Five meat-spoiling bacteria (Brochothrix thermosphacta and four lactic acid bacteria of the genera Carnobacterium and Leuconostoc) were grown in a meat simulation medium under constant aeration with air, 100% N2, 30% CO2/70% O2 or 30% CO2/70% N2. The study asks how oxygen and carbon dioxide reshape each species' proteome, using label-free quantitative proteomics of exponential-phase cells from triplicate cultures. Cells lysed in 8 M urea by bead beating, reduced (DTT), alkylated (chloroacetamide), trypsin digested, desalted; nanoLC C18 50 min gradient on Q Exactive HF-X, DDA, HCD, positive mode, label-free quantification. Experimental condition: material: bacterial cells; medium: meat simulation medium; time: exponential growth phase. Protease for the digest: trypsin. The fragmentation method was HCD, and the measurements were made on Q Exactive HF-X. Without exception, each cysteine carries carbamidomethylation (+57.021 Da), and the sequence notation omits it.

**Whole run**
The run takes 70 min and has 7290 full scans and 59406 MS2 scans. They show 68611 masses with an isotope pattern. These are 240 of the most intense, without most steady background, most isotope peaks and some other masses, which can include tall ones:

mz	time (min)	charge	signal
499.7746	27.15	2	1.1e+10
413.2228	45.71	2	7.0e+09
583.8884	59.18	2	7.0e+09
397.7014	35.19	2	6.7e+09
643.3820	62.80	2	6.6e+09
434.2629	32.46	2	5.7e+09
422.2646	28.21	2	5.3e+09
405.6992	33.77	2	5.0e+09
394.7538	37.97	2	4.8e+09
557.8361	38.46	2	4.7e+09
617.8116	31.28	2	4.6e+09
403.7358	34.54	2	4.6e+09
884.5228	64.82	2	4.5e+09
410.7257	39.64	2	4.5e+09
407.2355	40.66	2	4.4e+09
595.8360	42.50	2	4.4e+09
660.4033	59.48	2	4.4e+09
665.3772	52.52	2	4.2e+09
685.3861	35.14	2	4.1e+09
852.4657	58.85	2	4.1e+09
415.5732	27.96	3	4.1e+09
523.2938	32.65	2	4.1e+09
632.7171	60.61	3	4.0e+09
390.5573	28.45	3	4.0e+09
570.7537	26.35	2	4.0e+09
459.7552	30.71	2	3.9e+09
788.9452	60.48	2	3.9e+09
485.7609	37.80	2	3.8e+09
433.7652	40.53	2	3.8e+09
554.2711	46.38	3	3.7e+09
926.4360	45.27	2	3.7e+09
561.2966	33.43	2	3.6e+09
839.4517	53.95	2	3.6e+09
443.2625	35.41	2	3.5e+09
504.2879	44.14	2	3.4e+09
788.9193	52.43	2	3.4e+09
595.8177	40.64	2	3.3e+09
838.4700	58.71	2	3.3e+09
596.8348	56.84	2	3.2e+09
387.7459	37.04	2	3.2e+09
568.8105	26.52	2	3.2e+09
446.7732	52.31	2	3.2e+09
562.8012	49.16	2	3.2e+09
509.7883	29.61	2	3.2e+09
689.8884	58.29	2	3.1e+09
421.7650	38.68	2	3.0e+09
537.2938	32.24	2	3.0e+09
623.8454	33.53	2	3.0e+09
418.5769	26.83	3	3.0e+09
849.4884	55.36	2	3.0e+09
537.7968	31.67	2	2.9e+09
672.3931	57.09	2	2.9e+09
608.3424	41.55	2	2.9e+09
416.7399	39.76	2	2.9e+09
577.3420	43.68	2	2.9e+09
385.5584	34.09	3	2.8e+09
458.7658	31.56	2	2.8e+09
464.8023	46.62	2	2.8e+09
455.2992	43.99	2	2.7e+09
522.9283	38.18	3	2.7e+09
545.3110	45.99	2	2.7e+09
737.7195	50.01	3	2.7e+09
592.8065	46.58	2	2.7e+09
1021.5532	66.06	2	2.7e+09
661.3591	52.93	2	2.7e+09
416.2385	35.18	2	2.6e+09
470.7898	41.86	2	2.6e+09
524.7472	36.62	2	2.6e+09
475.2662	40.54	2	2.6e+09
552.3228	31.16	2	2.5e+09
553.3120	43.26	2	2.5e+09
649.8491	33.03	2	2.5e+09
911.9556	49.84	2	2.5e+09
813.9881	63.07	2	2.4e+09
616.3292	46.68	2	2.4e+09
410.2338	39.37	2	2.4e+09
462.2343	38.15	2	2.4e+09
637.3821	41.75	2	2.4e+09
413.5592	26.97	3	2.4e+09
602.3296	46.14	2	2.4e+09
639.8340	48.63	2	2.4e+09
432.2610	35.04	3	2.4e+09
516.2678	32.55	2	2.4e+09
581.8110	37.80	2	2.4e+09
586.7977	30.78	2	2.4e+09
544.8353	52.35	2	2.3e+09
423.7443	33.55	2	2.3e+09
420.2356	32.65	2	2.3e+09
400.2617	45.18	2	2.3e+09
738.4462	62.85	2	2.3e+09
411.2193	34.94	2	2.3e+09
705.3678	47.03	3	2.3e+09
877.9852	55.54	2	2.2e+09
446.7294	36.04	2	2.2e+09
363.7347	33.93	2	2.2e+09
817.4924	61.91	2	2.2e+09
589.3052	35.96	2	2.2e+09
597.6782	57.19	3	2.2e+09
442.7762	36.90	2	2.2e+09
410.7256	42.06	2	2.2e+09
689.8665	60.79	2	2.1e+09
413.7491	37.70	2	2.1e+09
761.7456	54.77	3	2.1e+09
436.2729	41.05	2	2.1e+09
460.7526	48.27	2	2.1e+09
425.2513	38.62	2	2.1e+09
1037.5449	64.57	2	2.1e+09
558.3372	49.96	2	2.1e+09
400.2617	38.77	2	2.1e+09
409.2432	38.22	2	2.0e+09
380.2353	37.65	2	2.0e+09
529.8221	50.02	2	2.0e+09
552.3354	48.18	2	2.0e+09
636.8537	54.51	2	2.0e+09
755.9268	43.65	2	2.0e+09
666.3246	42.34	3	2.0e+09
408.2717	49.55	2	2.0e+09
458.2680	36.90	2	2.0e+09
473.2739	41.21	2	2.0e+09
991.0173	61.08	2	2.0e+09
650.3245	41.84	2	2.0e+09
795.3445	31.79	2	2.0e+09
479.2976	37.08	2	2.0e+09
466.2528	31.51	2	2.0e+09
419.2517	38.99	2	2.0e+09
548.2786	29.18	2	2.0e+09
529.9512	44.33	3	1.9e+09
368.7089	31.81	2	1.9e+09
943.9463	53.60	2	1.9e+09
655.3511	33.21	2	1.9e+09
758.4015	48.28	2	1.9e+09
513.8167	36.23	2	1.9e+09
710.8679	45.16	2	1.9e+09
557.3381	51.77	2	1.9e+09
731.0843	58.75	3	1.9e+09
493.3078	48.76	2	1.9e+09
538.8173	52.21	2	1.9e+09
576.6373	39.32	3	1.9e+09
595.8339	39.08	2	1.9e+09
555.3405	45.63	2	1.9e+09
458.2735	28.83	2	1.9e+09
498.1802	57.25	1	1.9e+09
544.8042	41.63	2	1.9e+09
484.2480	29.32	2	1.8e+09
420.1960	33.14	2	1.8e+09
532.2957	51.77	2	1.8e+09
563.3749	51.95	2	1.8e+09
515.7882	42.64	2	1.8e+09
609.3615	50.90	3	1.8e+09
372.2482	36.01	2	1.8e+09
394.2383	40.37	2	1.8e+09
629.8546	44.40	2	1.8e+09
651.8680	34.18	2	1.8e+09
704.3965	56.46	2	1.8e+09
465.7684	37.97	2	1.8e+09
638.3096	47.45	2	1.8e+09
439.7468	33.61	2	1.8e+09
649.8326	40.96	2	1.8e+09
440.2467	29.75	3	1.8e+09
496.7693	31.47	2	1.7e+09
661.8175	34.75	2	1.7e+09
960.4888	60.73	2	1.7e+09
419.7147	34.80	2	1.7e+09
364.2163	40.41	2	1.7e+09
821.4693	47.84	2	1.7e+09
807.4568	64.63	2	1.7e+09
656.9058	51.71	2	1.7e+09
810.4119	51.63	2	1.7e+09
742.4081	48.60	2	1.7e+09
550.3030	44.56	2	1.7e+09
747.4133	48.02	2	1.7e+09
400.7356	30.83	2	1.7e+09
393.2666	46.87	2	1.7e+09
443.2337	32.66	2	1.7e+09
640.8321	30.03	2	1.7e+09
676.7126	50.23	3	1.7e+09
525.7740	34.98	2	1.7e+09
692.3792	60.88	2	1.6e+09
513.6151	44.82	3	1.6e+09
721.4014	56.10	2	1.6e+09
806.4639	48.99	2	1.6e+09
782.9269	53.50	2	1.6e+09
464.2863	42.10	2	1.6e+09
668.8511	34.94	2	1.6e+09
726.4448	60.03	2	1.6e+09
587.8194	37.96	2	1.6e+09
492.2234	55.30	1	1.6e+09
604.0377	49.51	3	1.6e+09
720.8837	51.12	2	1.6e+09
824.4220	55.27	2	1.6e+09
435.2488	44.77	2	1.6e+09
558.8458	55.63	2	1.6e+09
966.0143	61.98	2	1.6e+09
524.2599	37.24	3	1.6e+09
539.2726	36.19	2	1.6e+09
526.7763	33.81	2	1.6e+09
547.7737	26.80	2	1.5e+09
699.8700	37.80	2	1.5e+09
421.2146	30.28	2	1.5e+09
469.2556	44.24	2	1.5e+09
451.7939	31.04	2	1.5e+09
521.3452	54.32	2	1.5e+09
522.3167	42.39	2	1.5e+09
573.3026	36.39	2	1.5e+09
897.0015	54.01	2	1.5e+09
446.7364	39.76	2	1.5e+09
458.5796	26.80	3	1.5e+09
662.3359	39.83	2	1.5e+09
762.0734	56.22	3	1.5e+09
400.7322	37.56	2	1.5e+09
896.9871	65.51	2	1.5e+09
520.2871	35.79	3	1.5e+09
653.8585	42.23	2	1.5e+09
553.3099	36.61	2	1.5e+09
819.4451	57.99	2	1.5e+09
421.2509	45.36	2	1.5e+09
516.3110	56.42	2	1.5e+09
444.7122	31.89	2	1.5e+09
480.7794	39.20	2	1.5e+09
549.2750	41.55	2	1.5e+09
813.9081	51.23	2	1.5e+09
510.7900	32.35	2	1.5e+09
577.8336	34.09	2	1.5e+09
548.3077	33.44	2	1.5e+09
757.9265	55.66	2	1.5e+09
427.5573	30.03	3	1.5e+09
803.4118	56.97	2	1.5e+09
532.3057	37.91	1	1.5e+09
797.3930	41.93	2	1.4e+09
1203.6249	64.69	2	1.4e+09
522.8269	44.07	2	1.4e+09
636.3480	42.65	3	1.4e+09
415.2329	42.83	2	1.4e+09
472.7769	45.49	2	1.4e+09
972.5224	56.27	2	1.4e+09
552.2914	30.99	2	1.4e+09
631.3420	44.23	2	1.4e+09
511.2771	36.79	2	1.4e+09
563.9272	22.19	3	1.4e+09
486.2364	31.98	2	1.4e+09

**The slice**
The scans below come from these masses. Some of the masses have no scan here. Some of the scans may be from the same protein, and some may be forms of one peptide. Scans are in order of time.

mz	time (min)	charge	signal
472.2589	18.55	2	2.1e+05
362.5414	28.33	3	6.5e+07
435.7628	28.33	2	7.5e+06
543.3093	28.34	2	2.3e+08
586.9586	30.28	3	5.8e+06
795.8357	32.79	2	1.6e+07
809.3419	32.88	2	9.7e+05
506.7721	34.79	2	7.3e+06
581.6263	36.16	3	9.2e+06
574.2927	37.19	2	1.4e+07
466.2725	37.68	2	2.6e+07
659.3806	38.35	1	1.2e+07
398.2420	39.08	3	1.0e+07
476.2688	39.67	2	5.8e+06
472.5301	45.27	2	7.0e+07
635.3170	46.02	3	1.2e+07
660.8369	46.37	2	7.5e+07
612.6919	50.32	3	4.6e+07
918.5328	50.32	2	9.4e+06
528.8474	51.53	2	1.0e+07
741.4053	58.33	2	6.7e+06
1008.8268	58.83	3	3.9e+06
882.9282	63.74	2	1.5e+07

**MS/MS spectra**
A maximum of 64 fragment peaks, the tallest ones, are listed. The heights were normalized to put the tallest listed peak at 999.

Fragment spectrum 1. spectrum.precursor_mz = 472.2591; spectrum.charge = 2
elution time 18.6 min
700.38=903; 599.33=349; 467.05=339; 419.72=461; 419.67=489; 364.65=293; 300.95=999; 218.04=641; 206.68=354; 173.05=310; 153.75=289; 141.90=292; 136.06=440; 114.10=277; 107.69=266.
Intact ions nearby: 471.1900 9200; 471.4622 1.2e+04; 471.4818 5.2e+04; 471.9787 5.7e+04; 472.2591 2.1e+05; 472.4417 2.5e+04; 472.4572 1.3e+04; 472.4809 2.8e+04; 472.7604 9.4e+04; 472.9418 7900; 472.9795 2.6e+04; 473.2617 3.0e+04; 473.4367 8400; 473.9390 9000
Best hit: DKTSTVHR (likely)
Matched peaks: 599.33: y5+; 700.38: y6+

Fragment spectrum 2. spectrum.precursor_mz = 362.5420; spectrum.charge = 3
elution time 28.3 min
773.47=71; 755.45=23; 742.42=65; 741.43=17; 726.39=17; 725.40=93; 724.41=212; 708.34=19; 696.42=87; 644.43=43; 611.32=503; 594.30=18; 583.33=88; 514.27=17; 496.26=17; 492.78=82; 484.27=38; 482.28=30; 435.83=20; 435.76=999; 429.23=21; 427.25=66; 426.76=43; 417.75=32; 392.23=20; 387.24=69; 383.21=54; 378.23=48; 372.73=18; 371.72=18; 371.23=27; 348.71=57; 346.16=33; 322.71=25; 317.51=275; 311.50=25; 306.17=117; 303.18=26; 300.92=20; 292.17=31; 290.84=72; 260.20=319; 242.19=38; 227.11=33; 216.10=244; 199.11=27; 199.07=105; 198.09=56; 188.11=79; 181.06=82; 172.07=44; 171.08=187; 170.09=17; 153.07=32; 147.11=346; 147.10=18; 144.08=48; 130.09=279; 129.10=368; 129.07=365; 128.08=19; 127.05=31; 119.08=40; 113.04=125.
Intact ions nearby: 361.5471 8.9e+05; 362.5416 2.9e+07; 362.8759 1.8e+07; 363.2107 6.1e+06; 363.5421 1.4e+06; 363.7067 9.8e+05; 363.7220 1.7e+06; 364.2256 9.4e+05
Best hit: TNPERVELK (confident)
Matched peaks: 129.10: y1-H2O+; 130.09: y1-NH3+; 147.11: y1+; 188.11: a2+; 198.09: b2-H2O+; 199.07: b2-NH3+; 199.11: internal PE-CO; 216.10: b2+; 227.11: internal PE; 242.19: y2-H2O+; 260.20: y2+; 290.84: y7+++; 322.71: y5++; 371.23: y3-H2O+; 378.23: y6-H2O++; 383.21: internal PER; 387.24: y6++; 426.76: y7-H2O++; 427.25: y7-NH3++; 435.76: y7++; 482.28: internal PERV; 484.27: y8-NH3++; 492.78: y8++; 514.27: internal ERVE; 611.32: internal PERVE; 724.41: internal PERVEL; 755.45: y6-H2O+; 773.47: y6+

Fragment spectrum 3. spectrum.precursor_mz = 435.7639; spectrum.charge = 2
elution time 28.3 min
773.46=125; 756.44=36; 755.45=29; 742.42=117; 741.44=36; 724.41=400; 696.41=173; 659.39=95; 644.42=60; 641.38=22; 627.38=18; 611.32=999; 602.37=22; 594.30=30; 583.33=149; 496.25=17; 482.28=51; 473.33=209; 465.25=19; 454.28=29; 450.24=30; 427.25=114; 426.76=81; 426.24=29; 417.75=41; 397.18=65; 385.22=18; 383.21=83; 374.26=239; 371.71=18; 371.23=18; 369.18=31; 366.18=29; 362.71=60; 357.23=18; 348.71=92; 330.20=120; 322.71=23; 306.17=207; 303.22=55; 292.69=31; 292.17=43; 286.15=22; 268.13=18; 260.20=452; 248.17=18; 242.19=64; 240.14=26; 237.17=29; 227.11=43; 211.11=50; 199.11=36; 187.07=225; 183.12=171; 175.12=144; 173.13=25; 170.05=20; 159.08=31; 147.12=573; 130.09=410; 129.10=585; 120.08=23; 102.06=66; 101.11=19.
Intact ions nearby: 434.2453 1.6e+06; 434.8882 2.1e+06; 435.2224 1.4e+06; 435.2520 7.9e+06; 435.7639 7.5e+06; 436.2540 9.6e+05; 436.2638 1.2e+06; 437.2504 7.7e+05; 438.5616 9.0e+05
Relative to scan 2, this peptide measures about 215.09 Da lighter. The two peak together, so the shorter may have broken off the longer in the ion source. Recurring here: scan 2's y1+, y2+, y5++ and y6+.
Best hit: PERVELK (confident)
Matched peaks: 101.11: imm K; 102.06: imm E; 129.10: y1-H2O+; 130.09: y1-NH3+; 147.12: y1+; 199.11: a2+; 227.11: b2+; 242.19: y2-H2O+; 260.20: y2+; 306.17: b5++; 322.71: y5++; 362.71: b6++; 366.18: b3-NH3+; 371.23: y3-H2O+; 383.21: b3+; 385.22: internal ERV; 426.76: p-H2O++; 427.25: p-NH3++; 454.28: a4+; 465.25: b4-NH3+; 482.28: b4+; 583.33: a5+; 594.30: b5-NH3+; 611.32: b5+; 644.42: y5+; 696.41: a6+; 724.41: b6+; 755.45: y6-H2O+; 773.46: y6+

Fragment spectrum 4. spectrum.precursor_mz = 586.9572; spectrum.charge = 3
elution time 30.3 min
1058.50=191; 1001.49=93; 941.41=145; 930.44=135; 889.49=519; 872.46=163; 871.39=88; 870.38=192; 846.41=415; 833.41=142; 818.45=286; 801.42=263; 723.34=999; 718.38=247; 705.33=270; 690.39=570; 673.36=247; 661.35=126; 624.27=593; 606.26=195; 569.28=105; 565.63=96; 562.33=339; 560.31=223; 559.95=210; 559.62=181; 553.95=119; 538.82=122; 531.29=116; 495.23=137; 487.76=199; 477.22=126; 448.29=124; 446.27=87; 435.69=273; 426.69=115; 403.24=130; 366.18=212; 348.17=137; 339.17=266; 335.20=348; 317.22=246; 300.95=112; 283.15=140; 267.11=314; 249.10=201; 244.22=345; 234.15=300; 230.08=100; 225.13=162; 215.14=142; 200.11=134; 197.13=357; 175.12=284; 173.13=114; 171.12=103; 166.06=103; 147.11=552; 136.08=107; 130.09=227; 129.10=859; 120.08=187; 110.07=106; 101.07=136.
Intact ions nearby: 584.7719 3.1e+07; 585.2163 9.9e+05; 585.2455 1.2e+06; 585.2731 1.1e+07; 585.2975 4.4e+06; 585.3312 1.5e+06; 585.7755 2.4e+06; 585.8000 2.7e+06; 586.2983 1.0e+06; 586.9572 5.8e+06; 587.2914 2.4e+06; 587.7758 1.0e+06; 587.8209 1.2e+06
Best hit: EHVEEVM(ox)AQQNLTSK (confident)
Matched peaks: 101.07: imm Q; 110.07: imm H; 129.10: y1-H2O+; 130.09: y1-NH3+; 147.11: y1+; 197.13: internal LT-H2O; 200.11: internal AQ; 215.14: internal LT; 234.15: y2+; 249.10: b2-H2O+; 267.11: b2+; 335.20: y3+; 348.17: b3-H2O+; 366.18: b3+; 426.69: b7-H2O++; 435.69: b7++; 448.29: y4+; 495.23: b4+; 562.33: y5+; 565.63: p-CH4SO+++; 606.26: b5-H2O+; 624.27: b5+; 673.36: y6-NH3+; 690.39: y6+; 705.33: b6-H2O+; 723.34: b6+; 801.42: y7-NH3+; 818.45: y7+; 870.38: b7+; 872.46: y8-NH3+; 889.49: y8+; 941.41: b8+

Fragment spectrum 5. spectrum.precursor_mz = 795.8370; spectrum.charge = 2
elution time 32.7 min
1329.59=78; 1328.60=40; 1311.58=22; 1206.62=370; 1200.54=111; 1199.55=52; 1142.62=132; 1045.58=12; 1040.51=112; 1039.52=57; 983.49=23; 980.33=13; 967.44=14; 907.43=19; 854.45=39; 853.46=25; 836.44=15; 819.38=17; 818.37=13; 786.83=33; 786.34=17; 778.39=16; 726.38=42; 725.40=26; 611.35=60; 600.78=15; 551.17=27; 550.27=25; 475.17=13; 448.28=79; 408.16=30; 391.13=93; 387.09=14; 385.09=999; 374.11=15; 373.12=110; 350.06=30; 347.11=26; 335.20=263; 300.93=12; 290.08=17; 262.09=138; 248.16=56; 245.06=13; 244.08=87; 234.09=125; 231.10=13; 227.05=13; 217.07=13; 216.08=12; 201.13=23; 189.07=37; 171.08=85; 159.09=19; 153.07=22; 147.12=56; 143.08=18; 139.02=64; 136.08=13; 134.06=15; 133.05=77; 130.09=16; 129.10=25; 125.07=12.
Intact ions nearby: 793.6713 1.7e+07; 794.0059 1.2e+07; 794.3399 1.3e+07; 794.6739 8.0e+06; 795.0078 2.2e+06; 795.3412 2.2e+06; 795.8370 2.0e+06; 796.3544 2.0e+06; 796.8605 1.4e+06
Best hit: CTECGEQN(deam)YISTK (probable) / CTECGEQ(deam)NYISTK (unlikely)
Matched peaks, assuming the first: 129.10: y1-H2O+; 130.09: y1-NH3+; 133.05: a1+; 136.08: imm Y; 147.12: y1+; 234.09: a2+; 244.08: b2-H2O+; 248.16: y2+; 262.09: b2+; 335.20: y3+; 347.11: internal ECG; 373.12: b3-H2O+; 391.13: b3+; 448.28: y4+; 475.17: internal CGEQ; 551.17: b4+; 611.35: y5+; 726.38: y6+; 786.83: p-H2O++; 854.45: y7+; 980.33: b8+; 983.49: y8+; 1040.51: y9+; 1200.54: y10+; 1311.58: y11-H2O+; 1329.59: y11+

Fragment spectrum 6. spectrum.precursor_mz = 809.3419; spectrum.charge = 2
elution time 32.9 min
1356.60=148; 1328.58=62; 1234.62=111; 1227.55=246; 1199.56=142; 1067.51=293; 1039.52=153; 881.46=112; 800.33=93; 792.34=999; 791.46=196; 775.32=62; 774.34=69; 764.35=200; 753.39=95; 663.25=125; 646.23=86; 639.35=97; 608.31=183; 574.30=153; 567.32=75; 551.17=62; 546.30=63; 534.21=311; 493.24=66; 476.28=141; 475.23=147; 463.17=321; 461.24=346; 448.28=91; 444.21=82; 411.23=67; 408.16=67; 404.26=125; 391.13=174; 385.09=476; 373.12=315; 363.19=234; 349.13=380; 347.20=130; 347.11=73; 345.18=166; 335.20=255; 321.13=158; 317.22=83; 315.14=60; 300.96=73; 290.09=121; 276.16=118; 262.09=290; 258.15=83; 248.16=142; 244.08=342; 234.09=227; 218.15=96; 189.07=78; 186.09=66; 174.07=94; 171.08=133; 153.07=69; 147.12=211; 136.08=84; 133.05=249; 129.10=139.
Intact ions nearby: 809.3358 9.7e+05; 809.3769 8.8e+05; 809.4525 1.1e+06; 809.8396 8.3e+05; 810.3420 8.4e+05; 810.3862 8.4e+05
Best hit: unassigned

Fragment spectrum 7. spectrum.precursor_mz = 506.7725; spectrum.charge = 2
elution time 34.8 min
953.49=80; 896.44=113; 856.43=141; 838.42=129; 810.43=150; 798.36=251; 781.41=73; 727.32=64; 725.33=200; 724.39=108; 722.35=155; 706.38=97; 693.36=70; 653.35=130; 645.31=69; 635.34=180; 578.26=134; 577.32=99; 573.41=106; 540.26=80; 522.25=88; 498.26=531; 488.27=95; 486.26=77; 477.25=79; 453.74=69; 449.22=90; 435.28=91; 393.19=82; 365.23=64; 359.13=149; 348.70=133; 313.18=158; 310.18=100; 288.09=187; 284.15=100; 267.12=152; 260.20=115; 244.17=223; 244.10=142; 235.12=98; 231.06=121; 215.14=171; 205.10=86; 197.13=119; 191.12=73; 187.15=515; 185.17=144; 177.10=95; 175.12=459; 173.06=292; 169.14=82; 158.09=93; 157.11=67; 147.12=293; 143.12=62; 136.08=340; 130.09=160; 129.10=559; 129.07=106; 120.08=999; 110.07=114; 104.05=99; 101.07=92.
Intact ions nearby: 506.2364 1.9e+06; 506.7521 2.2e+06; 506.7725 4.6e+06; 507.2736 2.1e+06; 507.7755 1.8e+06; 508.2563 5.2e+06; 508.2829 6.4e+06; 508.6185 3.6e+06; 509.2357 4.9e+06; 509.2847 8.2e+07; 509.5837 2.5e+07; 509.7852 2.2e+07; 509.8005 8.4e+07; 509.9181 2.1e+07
Best hit: RYEEFIR (confident)
Matched peaks: 120.08: imm F; 136.08: imm Y; 157.11: y1-H2O+; 158.09: y1-NH3+; 175.12: y1+; 435.28: y3+; 449.22: b3+; 498.26: p-NH3++; 578.26: b4+; 693.36: y5+; 725.33: b5+; 810.43: a6+; 838.42: b6+; 856.43: y6+

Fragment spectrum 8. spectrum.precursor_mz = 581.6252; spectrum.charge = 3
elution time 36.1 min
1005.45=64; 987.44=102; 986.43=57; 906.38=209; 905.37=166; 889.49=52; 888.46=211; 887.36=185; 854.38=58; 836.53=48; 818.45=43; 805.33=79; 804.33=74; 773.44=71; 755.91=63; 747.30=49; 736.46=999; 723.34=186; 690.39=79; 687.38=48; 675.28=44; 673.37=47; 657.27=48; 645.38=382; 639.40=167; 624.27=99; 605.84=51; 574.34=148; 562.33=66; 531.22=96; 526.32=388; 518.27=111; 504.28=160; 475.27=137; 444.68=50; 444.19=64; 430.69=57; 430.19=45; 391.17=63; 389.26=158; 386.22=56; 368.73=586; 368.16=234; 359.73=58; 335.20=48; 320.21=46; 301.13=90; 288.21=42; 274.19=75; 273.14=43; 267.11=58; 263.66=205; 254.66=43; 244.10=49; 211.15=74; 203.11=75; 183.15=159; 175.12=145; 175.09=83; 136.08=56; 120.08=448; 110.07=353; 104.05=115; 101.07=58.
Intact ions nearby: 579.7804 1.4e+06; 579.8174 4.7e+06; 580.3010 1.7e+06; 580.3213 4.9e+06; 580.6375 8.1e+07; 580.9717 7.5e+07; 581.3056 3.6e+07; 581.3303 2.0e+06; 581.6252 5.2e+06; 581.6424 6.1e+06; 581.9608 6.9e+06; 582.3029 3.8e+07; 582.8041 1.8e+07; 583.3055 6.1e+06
Relative to scan 4, the neutral mass is about 16.00 Da lighter. Shared peaks include that scan's b2+, b5+, b6+, y3+, y5+, y6+, y7+ and y8+. Shifted by that mass: scan 4's b7+ to 854.38.
Best hit: EHVEEVMAQQNLTSK (probable)
Matched peaks: 101.07: imm Q; 104.05: imm M; 110.07: imm H; 267.11: b2+; 335.20: y3+; 562.33: y5+; 624.27: b5+; 673.37: y6-NH3+; 690.39: y6+; 723.34: b6+; 818.45: y7+; 854.38: b7+; 889.49: y8+

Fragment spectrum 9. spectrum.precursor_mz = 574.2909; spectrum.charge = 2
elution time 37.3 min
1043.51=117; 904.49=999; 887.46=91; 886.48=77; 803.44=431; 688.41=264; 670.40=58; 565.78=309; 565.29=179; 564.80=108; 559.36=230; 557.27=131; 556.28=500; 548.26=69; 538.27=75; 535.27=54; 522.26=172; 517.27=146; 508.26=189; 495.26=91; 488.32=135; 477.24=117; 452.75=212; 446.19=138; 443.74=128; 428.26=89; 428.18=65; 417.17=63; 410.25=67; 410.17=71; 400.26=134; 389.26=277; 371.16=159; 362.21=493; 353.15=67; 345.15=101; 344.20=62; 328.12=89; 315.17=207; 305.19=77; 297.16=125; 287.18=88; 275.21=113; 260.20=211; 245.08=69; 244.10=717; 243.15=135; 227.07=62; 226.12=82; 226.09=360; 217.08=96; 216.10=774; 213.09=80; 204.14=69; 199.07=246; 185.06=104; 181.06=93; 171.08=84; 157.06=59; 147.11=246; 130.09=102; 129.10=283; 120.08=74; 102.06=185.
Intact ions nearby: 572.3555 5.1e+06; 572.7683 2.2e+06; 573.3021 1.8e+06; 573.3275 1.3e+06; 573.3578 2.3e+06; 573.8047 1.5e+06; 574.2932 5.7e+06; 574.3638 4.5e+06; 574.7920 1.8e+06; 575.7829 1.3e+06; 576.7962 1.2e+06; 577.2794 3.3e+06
Best hit: QDDVNSQTLK (unlikely)
Matched peaks: 129.10: y1-H2O+; 130.09: y1-NH3+; 147.11: y1+; 216.10: a2+; 226.09: b2-H2O+; 227.07: b2-NH3+; 244.10: b2+; 260.20: y2+; 443.74: y8-H2O++; 452.75: y8++; 565.29: p-H2O++; 565.78: p-NH3++; 886.48: y8-H2O+; 887.46: y8-NH3+; 904.49: y8+

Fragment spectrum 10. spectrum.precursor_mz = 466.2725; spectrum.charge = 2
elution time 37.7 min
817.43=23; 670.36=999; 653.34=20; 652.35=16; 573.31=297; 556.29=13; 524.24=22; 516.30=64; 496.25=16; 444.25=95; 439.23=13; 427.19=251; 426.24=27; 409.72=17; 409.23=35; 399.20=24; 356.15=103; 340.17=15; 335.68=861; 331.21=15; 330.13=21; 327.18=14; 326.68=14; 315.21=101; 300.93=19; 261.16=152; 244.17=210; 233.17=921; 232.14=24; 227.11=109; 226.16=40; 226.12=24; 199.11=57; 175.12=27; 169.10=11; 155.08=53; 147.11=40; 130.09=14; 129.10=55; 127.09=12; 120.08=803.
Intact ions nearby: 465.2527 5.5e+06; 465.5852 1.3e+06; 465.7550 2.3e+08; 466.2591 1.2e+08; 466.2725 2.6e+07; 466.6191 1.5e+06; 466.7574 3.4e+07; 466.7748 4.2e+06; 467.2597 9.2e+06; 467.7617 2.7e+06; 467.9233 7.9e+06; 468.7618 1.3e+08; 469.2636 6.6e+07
Best hit: no confident match

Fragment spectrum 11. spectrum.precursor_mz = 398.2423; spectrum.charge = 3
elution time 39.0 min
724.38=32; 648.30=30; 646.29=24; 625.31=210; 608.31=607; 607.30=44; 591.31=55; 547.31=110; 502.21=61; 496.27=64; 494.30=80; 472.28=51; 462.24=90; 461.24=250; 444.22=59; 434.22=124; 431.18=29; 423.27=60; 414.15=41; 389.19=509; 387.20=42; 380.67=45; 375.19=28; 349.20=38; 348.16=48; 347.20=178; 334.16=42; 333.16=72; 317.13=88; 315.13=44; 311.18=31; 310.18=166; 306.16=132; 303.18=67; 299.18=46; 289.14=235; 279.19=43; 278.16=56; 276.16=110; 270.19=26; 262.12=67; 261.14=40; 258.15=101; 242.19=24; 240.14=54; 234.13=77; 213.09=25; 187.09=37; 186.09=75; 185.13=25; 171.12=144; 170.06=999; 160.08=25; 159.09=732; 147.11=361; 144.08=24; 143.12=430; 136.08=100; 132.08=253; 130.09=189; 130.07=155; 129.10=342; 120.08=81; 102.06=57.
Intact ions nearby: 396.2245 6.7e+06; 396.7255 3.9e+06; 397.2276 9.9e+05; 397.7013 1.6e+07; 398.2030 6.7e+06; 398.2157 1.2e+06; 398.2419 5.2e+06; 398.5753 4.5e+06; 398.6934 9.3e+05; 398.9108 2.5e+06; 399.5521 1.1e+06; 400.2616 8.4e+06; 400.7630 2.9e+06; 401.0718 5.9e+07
Best hit: LKETLNALYK (probable)
Matched peaks: 102.06: imm E; 129.10: y1-H2O+; 130.09: y1-NH3+; 136.08: imm Y; 147.11: y1+; 242.19: b2+; 310.18: y2+; 423.27: y3+; 472.28: b4+; 494.30: y4+
Likely co-fragmented peptide: AVEFAMK (2+, m/z 398.22): 171.12: b2+; 278.16: y2+; 349.20: y3+; 496.27: y4+; 625.31: y5+; 724.38: y6+

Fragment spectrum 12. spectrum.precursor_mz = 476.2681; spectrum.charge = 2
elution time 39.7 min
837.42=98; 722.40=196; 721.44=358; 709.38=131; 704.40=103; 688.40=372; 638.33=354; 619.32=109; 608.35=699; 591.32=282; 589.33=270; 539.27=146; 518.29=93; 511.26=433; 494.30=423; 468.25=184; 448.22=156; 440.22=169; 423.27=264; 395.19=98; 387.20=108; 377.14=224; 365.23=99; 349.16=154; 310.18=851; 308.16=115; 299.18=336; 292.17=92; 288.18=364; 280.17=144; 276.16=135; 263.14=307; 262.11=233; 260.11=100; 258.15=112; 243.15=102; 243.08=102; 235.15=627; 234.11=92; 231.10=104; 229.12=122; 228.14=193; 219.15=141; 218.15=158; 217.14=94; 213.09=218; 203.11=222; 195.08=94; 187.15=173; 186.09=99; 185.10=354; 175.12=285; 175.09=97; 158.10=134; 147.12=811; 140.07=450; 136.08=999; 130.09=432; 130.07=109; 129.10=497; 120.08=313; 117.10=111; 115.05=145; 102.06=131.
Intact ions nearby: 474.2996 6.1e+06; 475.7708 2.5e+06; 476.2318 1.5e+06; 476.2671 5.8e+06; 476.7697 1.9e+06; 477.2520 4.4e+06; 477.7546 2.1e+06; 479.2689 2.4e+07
Relative to scan 11, the neutral mass is about 241.18 Da lighter. The peaks in common include scan 11's y1+, y2+, y3+ and y4+. Shifted by that mass: that scan's b4+ to 231.10 (b2+ here).
Best hit: ETLNALYK (confident)
Matched peaks: 102.06: a1+; 129.10: y1-H2O+; 130.09: y1-NH3+; 136.08: imm Y; 147.12: y1+; 158.10: internal NA-CO; 186.09: internal NA; 203.11: a2+; 213.09: b2-H2O+; 228.14: internal LN; 231.10: b2+; 299.18: internal LNA; 310.18: y2+; 423.27: y3+; 440.22: b4-H2O+; 494.30: y4+; 511.26: b5-H2O+; 591.32: y5-NH3+; 608.35: y5+; 704.40: y6-NH3+; 721.44: y6+

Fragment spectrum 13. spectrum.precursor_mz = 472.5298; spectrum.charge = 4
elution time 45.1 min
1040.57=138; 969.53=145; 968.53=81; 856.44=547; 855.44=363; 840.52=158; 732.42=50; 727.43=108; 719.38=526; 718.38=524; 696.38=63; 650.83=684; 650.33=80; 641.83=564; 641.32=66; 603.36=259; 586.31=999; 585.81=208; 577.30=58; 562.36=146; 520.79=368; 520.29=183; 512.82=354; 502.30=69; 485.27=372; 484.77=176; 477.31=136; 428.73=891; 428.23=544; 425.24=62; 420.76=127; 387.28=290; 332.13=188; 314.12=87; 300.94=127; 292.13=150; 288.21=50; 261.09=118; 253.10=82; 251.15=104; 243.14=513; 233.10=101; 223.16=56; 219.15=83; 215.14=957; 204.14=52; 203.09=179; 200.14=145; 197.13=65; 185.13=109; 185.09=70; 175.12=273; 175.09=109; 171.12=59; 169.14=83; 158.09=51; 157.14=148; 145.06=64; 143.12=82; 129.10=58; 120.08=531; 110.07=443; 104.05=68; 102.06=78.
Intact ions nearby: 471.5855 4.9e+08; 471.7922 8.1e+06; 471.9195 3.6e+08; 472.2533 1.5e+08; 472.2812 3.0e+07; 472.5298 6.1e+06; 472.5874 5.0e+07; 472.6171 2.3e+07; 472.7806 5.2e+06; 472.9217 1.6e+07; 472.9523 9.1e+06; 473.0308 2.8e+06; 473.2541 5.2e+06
Best hit: no confident match

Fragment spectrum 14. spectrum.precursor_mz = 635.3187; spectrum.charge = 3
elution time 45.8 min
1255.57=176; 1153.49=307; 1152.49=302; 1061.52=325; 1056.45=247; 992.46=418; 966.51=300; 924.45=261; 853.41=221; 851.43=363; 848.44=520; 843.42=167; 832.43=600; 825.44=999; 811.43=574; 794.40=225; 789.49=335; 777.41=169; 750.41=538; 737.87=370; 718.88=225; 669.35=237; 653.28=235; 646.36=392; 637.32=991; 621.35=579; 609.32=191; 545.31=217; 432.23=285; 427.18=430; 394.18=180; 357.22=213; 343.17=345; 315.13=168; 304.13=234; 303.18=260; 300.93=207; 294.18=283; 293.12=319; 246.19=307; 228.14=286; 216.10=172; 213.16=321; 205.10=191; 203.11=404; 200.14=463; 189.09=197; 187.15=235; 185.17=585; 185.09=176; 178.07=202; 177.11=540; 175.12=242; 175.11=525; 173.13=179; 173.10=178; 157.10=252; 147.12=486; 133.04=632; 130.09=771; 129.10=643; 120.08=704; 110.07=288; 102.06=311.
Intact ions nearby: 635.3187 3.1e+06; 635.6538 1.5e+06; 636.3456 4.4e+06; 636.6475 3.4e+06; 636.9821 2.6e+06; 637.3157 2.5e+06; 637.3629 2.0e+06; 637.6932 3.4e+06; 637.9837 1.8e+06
Best hit: TTNINEAVHYEAWEVK (probable)
Matched peaks: 102.06: imm E; 110.07: imm H; 129.10: y1-H2O+; 130.09: y1-NH3+; 147.12: y1+; 175.11: a2+; 185.09: b2-H2O+; 203.11: b2+; 246.19: y2+; 315.13: internal NEA; 357.22: y3-H2O+; 737.87: y12++; 794.40: y13++; 851.43: y14++; 924.45: y7+; 1061.52: y8+; 1255.57: b11-NH3+

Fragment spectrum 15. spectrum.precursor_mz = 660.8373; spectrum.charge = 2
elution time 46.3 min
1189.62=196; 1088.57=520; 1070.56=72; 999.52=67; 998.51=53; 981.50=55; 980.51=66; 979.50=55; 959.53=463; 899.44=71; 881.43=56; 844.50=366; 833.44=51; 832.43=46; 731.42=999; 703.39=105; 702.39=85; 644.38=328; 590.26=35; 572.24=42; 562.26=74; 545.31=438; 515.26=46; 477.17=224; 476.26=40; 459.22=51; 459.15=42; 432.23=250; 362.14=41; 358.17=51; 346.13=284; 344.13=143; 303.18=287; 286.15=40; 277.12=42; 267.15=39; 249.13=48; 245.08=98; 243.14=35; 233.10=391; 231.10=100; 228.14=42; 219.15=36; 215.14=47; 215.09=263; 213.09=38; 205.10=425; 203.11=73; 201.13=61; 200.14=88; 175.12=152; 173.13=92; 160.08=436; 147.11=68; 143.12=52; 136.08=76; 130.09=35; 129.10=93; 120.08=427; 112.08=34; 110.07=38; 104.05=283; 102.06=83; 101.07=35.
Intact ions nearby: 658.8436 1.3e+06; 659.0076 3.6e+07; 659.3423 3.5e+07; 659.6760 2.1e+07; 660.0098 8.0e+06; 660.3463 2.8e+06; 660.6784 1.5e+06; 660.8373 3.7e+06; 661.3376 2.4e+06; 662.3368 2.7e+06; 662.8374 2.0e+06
Best hit: MTEDLSVLEQR (confident)
Matched peaks: 101.07: imm Q; 102.06: imm E; 104.05: imm M; 173.13: internal LS-CO; 175.12: y1+; 201.13: internal LS; 203.11: internal TE-CO; 205.10: a2+; 213.09: internal TE-H2O; 215.09: b2-H2O+; 215.14: internal LE-CO; 231.10: internal TE; 233.10: b2+; 243.14: internal LE; 245.08: internal ED; 286.15: y2-NH3+; 303.18: y2+; 344.13: b3-H2O+; 346.13: internal TED; 358.17: internal EDL; 362.14: b3+; 432.23: y3+; 477.17: b4+; 545.31: y4+; 562.26: a5+; 572.24: b5-H2O+; 590.26: b5+; 644.38: y5+; 731.42: y6+; 844.50: y7+; 959.53: y8+; 1070.56: y9-H2O+; 1088.57: y9+; 1189.62: y10+

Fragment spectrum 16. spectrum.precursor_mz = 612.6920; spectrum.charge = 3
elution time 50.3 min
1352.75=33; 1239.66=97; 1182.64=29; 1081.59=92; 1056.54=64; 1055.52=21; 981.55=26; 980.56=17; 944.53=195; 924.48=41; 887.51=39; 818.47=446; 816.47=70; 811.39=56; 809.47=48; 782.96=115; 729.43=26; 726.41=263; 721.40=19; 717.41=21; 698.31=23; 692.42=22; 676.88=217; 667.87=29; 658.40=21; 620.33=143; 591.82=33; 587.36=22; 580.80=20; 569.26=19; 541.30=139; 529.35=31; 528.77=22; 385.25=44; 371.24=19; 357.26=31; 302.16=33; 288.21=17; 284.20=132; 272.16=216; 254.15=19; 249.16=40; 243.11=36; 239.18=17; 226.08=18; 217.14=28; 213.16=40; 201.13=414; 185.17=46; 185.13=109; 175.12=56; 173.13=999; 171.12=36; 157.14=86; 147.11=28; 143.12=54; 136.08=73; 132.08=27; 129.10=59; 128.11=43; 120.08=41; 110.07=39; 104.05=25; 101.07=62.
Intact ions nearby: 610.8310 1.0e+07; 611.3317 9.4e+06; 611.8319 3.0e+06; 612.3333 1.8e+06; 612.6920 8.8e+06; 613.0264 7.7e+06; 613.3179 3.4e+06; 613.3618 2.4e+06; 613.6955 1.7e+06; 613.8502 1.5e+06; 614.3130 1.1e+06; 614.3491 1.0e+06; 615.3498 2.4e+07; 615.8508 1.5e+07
Best hit: TVAIVIGTHGASAEQLLR (confident)
Matched peaks: 101.07: imm Q; 110.07: imm H; 157.14: internal AI-CO; 173.13: a2+; 175.12: y1+; 185.13: internal AI; 185.17: internal IV-CO; 201.13: b2+; 213.16: internal IV; 254.15: b3-H2O+; 272.16: b3+; 284.20: internal VAI; 288.21: y2+; 357.26: a4+; 371.24: internal VIGT; 385.25: b4+; 529.35: y4+; 541.30: y10++; 591.82: y11++; 620.33: y12++; 658.40: y5+; 667.87: y13-H2O++; 676.88: y13++; 717.41: y14-H2O++; 726.41: y14++; 729.43: y6+; 782.96: y15++; 809.47: y16-H2O++; 816.47: y7+; 818.47: y16++; 887.51: y8+; 944.53: y9+; 1081.59: y10+; 1182.64: y11+; 1239.66: y12+; 1352.75: y13+
Likely co-fragmented peptide: GIMILEGSDYK (2+, m/z 613.32): 147.11: y1+; 171.12: b2+; 302.16: b3+; 569.26: y5+; 698.31: y6+; 811.39: y7+; 924.48: y8+; 1055.52: y9+

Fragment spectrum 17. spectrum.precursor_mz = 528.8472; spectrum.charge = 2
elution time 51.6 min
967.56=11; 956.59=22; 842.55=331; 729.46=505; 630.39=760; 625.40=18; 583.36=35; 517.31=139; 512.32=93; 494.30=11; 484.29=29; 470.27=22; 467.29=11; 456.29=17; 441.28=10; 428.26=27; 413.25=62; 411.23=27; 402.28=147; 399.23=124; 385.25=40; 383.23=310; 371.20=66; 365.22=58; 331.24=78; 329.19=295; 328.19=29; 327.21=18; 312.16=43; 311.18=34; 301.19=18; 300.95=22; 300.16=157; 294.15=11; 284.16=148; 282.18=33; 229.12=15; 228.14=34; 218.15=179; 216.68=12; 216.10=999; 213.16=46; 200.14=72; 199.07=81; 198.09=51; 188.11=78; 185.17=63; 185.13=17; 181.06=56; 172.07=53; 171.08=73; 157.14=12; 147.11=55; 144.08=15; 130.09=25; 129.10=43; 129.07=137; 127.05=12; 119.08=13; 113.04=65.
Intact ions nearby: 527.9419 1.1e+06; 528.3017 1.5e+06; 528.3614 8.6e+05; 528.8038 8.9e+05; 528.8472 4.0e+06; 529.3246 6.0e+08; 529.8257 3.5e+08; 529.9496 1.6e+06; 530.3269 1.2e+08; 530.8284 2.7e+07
Best hit: EVAVLRGIAK isolated at M+1 (likely)
Matched peaks: 129.10: y1-H2O+; 130.09: y1-NH3+; 147.11: y1+; 200.14: y2-H2O+; 218.15: y2+; 229.12: b2+; 300.16: b3+; 331.24: y3+; 399.23: b4+; 494.30: b5-H2O+; 512.32: b5+

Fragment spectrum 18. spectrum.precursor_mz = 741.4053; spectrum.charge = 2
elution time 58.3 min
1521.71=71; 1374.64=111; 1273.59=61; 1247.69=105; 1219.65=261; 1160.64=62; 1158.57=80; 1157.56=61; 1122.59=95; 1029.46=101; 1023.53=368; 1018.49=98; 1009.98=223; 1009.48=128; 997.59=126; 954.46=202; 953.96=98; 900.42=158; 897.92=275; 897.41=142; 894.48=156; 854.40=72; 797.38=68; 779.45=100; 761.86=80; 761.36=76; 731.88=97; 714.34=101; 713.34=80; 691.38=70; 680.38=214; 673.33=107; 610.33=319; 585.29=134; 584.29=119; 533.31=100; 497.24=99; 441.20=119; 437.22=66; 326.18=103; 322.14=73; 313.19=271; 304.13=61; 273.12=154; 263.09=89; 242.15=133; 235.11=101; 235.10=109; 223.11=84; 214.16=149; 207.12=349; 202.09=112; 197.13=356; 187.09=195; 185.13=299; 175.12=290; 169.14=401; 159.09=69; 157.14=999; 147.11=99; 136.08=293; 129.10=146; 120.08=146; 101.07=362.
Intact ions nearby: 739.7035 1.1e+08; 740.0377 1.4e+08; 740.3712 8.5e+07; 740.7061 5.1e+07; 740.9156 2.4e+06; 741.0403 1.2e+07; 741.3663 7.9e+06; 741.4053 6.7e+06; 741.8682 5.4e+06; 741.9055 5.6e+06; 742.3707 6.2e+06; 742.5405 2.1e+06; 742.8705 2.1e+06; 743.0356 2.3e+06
Best hit: AYSYTQTFFLIK (probable)
Matched peaks: 101.07: imm Q; 120.08: imm F; 129.10: y1-H2O+; 136.08: imm Y; 147.11: y1+; 207.12: a2+; 235.11: b2+; 304.13: b3-H2O+; 322.14: b3+; 997.59: y8+; 1247.69: y10+

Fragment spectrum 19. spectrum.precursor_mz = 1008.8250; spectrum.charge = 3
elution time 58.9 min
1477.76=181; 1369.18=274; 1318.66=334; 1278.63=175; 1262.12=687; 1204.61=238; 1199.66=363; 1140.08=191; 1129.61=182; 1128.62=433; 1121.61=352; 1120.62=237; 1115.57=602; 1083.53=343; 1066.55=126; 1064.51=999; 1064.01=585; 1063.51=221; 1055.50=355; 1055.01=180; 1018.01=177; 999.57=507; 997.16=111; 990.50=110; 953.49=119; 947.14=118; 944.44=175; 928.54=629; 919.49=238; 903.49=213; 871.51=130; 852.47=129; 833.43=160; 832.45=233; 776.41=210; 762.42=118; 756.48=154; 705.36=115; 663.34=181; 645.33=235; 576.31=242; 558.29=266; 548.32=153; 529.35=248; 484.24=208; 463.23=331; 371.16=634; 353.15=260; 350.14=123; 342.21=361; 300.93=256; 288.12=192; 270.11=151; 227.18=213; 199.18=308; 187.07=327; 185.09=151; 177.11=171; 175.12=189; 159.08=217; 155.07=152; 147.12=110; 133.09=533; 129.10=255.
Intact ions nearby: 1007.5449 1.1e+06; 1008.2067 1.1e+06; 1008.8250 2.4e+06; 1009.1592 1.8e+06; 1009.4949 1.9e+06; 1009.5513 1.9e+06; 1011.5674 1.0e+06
Best hit: DATTLDELMEQLEEKYPDAPKEETTK (confident)
Matched peaks: 129.10: y1-H2O+; 147.12: y1+; 159.08: a2+; 187.07: b2+; 270.11: b3-H2O+; 288.12: b3+; 371.16: b4-H2O+; 484.24: b5-H2O+; 558.29: y10++; 832.45: y7+; 903.49: y8+; 953.49: y16++; 1018.01: y17++; 1083.53: y18++; 1115.57: y10+; 1140.08: y19++; 1204.61: y20++; 1262.12: y21++; 1278.63: y11+; 1318.66: y22++; 1369.18: y23++

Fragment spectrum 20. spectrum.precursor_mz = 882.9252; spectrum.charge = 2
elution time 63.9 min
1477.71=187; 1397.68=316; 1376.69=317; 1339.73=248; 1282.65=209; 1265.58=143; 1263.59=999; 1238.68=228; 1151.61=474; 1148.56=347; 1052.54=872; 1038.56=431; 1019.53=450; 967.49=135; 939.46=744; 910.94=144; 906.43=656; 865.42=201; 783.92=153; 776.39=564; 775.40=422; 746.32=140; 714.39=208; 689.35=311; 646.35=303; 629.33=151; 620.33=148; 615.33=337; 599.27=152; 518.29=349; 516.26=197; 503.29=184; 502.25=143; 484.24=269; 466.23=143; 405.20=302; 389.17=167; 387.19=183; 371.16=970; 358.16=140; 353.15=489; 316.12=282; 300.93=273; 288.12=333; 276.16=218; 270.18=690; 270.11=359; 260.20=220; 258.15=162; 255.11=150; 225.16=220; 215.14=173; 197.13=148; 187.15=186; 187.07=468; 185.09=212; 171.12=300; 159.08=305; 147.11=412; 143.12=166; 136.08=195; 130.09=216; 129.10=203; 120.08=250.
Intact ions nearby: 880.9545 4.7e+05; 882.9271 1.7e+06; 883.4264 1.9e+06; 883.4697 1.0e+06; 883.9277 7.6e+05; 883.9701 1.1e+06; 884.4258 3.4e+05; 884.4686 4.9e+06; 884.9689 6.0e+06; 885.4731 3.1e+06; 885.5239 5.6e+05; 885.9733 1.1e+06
Relative to scan 19, the neutral mass is about 1259.62 Da lighter. The peaks in common include scan 19's b2+, b3+ and y1+.
Best hit: DATTLDELMEQLEEK (confident)
Matched peaks: 129.10: y1-H2O+; 130.09: y1-NH3+; 147.11: y1+; 159.08: a2+; 187.07: b2+; 187.15: internal TL-CO; 197.13: internal TL-H2O; 215.14: internal TL; 258.15: y2-H2O+; 270.11: b3-H2O+; 276.16: y2+; 288.12: b3+; 358.16: internal LDE; 371.16: b4-H2O+; 387.19: y3-H2O+; 389.17: b4+; 405.20: y3+; 484.24: b5-H2O+; 502.25: b5+; 518.29: y4+; 599.27: b6-H2O+; 629.33: y5-NH3+; 646.35: y5+; 746.32: b7+; 775.40: y6+; 906.43: y7+; 1019.53: y8+; 1148.56: y9+; 1263.59: y10+; 1376.69: y11+; 1477.71: y12+

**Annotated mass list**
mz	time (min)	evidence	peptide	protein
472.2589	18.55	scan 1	DKTSTVHR (uncertain)	rpmG, if the peptide is right
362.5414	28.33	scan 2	TNPERVELK	rpmG
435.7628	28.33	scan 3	PERVELK	rpmG
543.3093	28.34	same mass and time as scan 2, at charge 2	TNPERVELK	rpmG
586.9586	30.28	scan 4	EHVEEVM(ox)AQQNLTSK	rsmI
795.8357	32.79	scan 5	CTECGEQN(deam)YISTK (site uncertain)	rpmG
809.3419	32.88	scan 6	unknown	-
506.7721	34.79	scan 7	RYEEFIR	rsmI
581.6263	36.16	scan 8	EHVEEVMAQQNLTSK	rsmI
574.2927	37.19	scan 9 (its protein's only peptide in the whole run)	QDDVNSQTLK (only a guess)	Phage baseplate upper protein (A0AAW8R9V0), if the peptide is right (rests on one peptide)
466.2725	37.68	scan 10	unknown	-
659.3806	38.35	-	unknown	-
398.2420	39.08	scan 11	LKETLNALYK	rsmI
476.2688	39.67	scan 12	ETLNALYK	rsmI
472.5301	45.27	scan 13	unknown	-
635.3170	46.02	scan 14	TTNINEAVHYEAWEVK	NUDIX domain-containing protein (A0A1D2L5I8)
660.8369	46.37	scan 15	MTEDLSVLEQR	PspA/IM30 family protein (A0A1D2LEC2)
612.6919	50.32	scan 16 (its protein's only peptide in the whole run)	TVAIVIGTHGASAEQLLR	levD (rests on one peptide)
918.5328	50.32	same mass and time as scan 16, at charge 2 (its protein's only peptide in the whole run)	TVAIVIGTHGASAEQLLR	levD (rests on one peptide)
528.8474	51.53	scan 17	EVAVLRGIAK isolated at M+1 (uncertain)	rsmI, if the peptide is right
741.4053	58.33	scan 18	AYSYTQTFFLIK	DUF975 domain-containing protein (A0A291KHP3)
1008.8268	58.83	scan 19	DATTLDELMEQLEEKYPDAPKEETTK	PspA/IM30 family protein (A0A1D2LEC2)
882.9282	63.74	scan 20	DATTLDELMEQLEEK	PspA/IM30 family protein (A0A1D2LEC2)

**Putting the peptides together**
- Scans 2, 3 and 5: 3 peptides of Large ribosomal subunit protein bL33 (rpmG, A0A1D2L7K7). These scans cover residues 9-21 and 25-33 of its 49 residues. Scan 1 may belong here too.
- Scans 4, 7, 8, 11 and 12: 4 peptides of Ribosomal RNA small subunit methyltransferase I (rsmI, A0A1D2LGR4). These scans cover residues 176-185, 201-207 and 251-265 of its 299 residues. Scan 17 may belong here too.
- Scans 15, 19 and 20: 3 peptides of PspA/IM30 family protein (CNY62_08610, A0A1D2LEC2). These scans cover residues 130-140 and 206-231 of its 241 residues.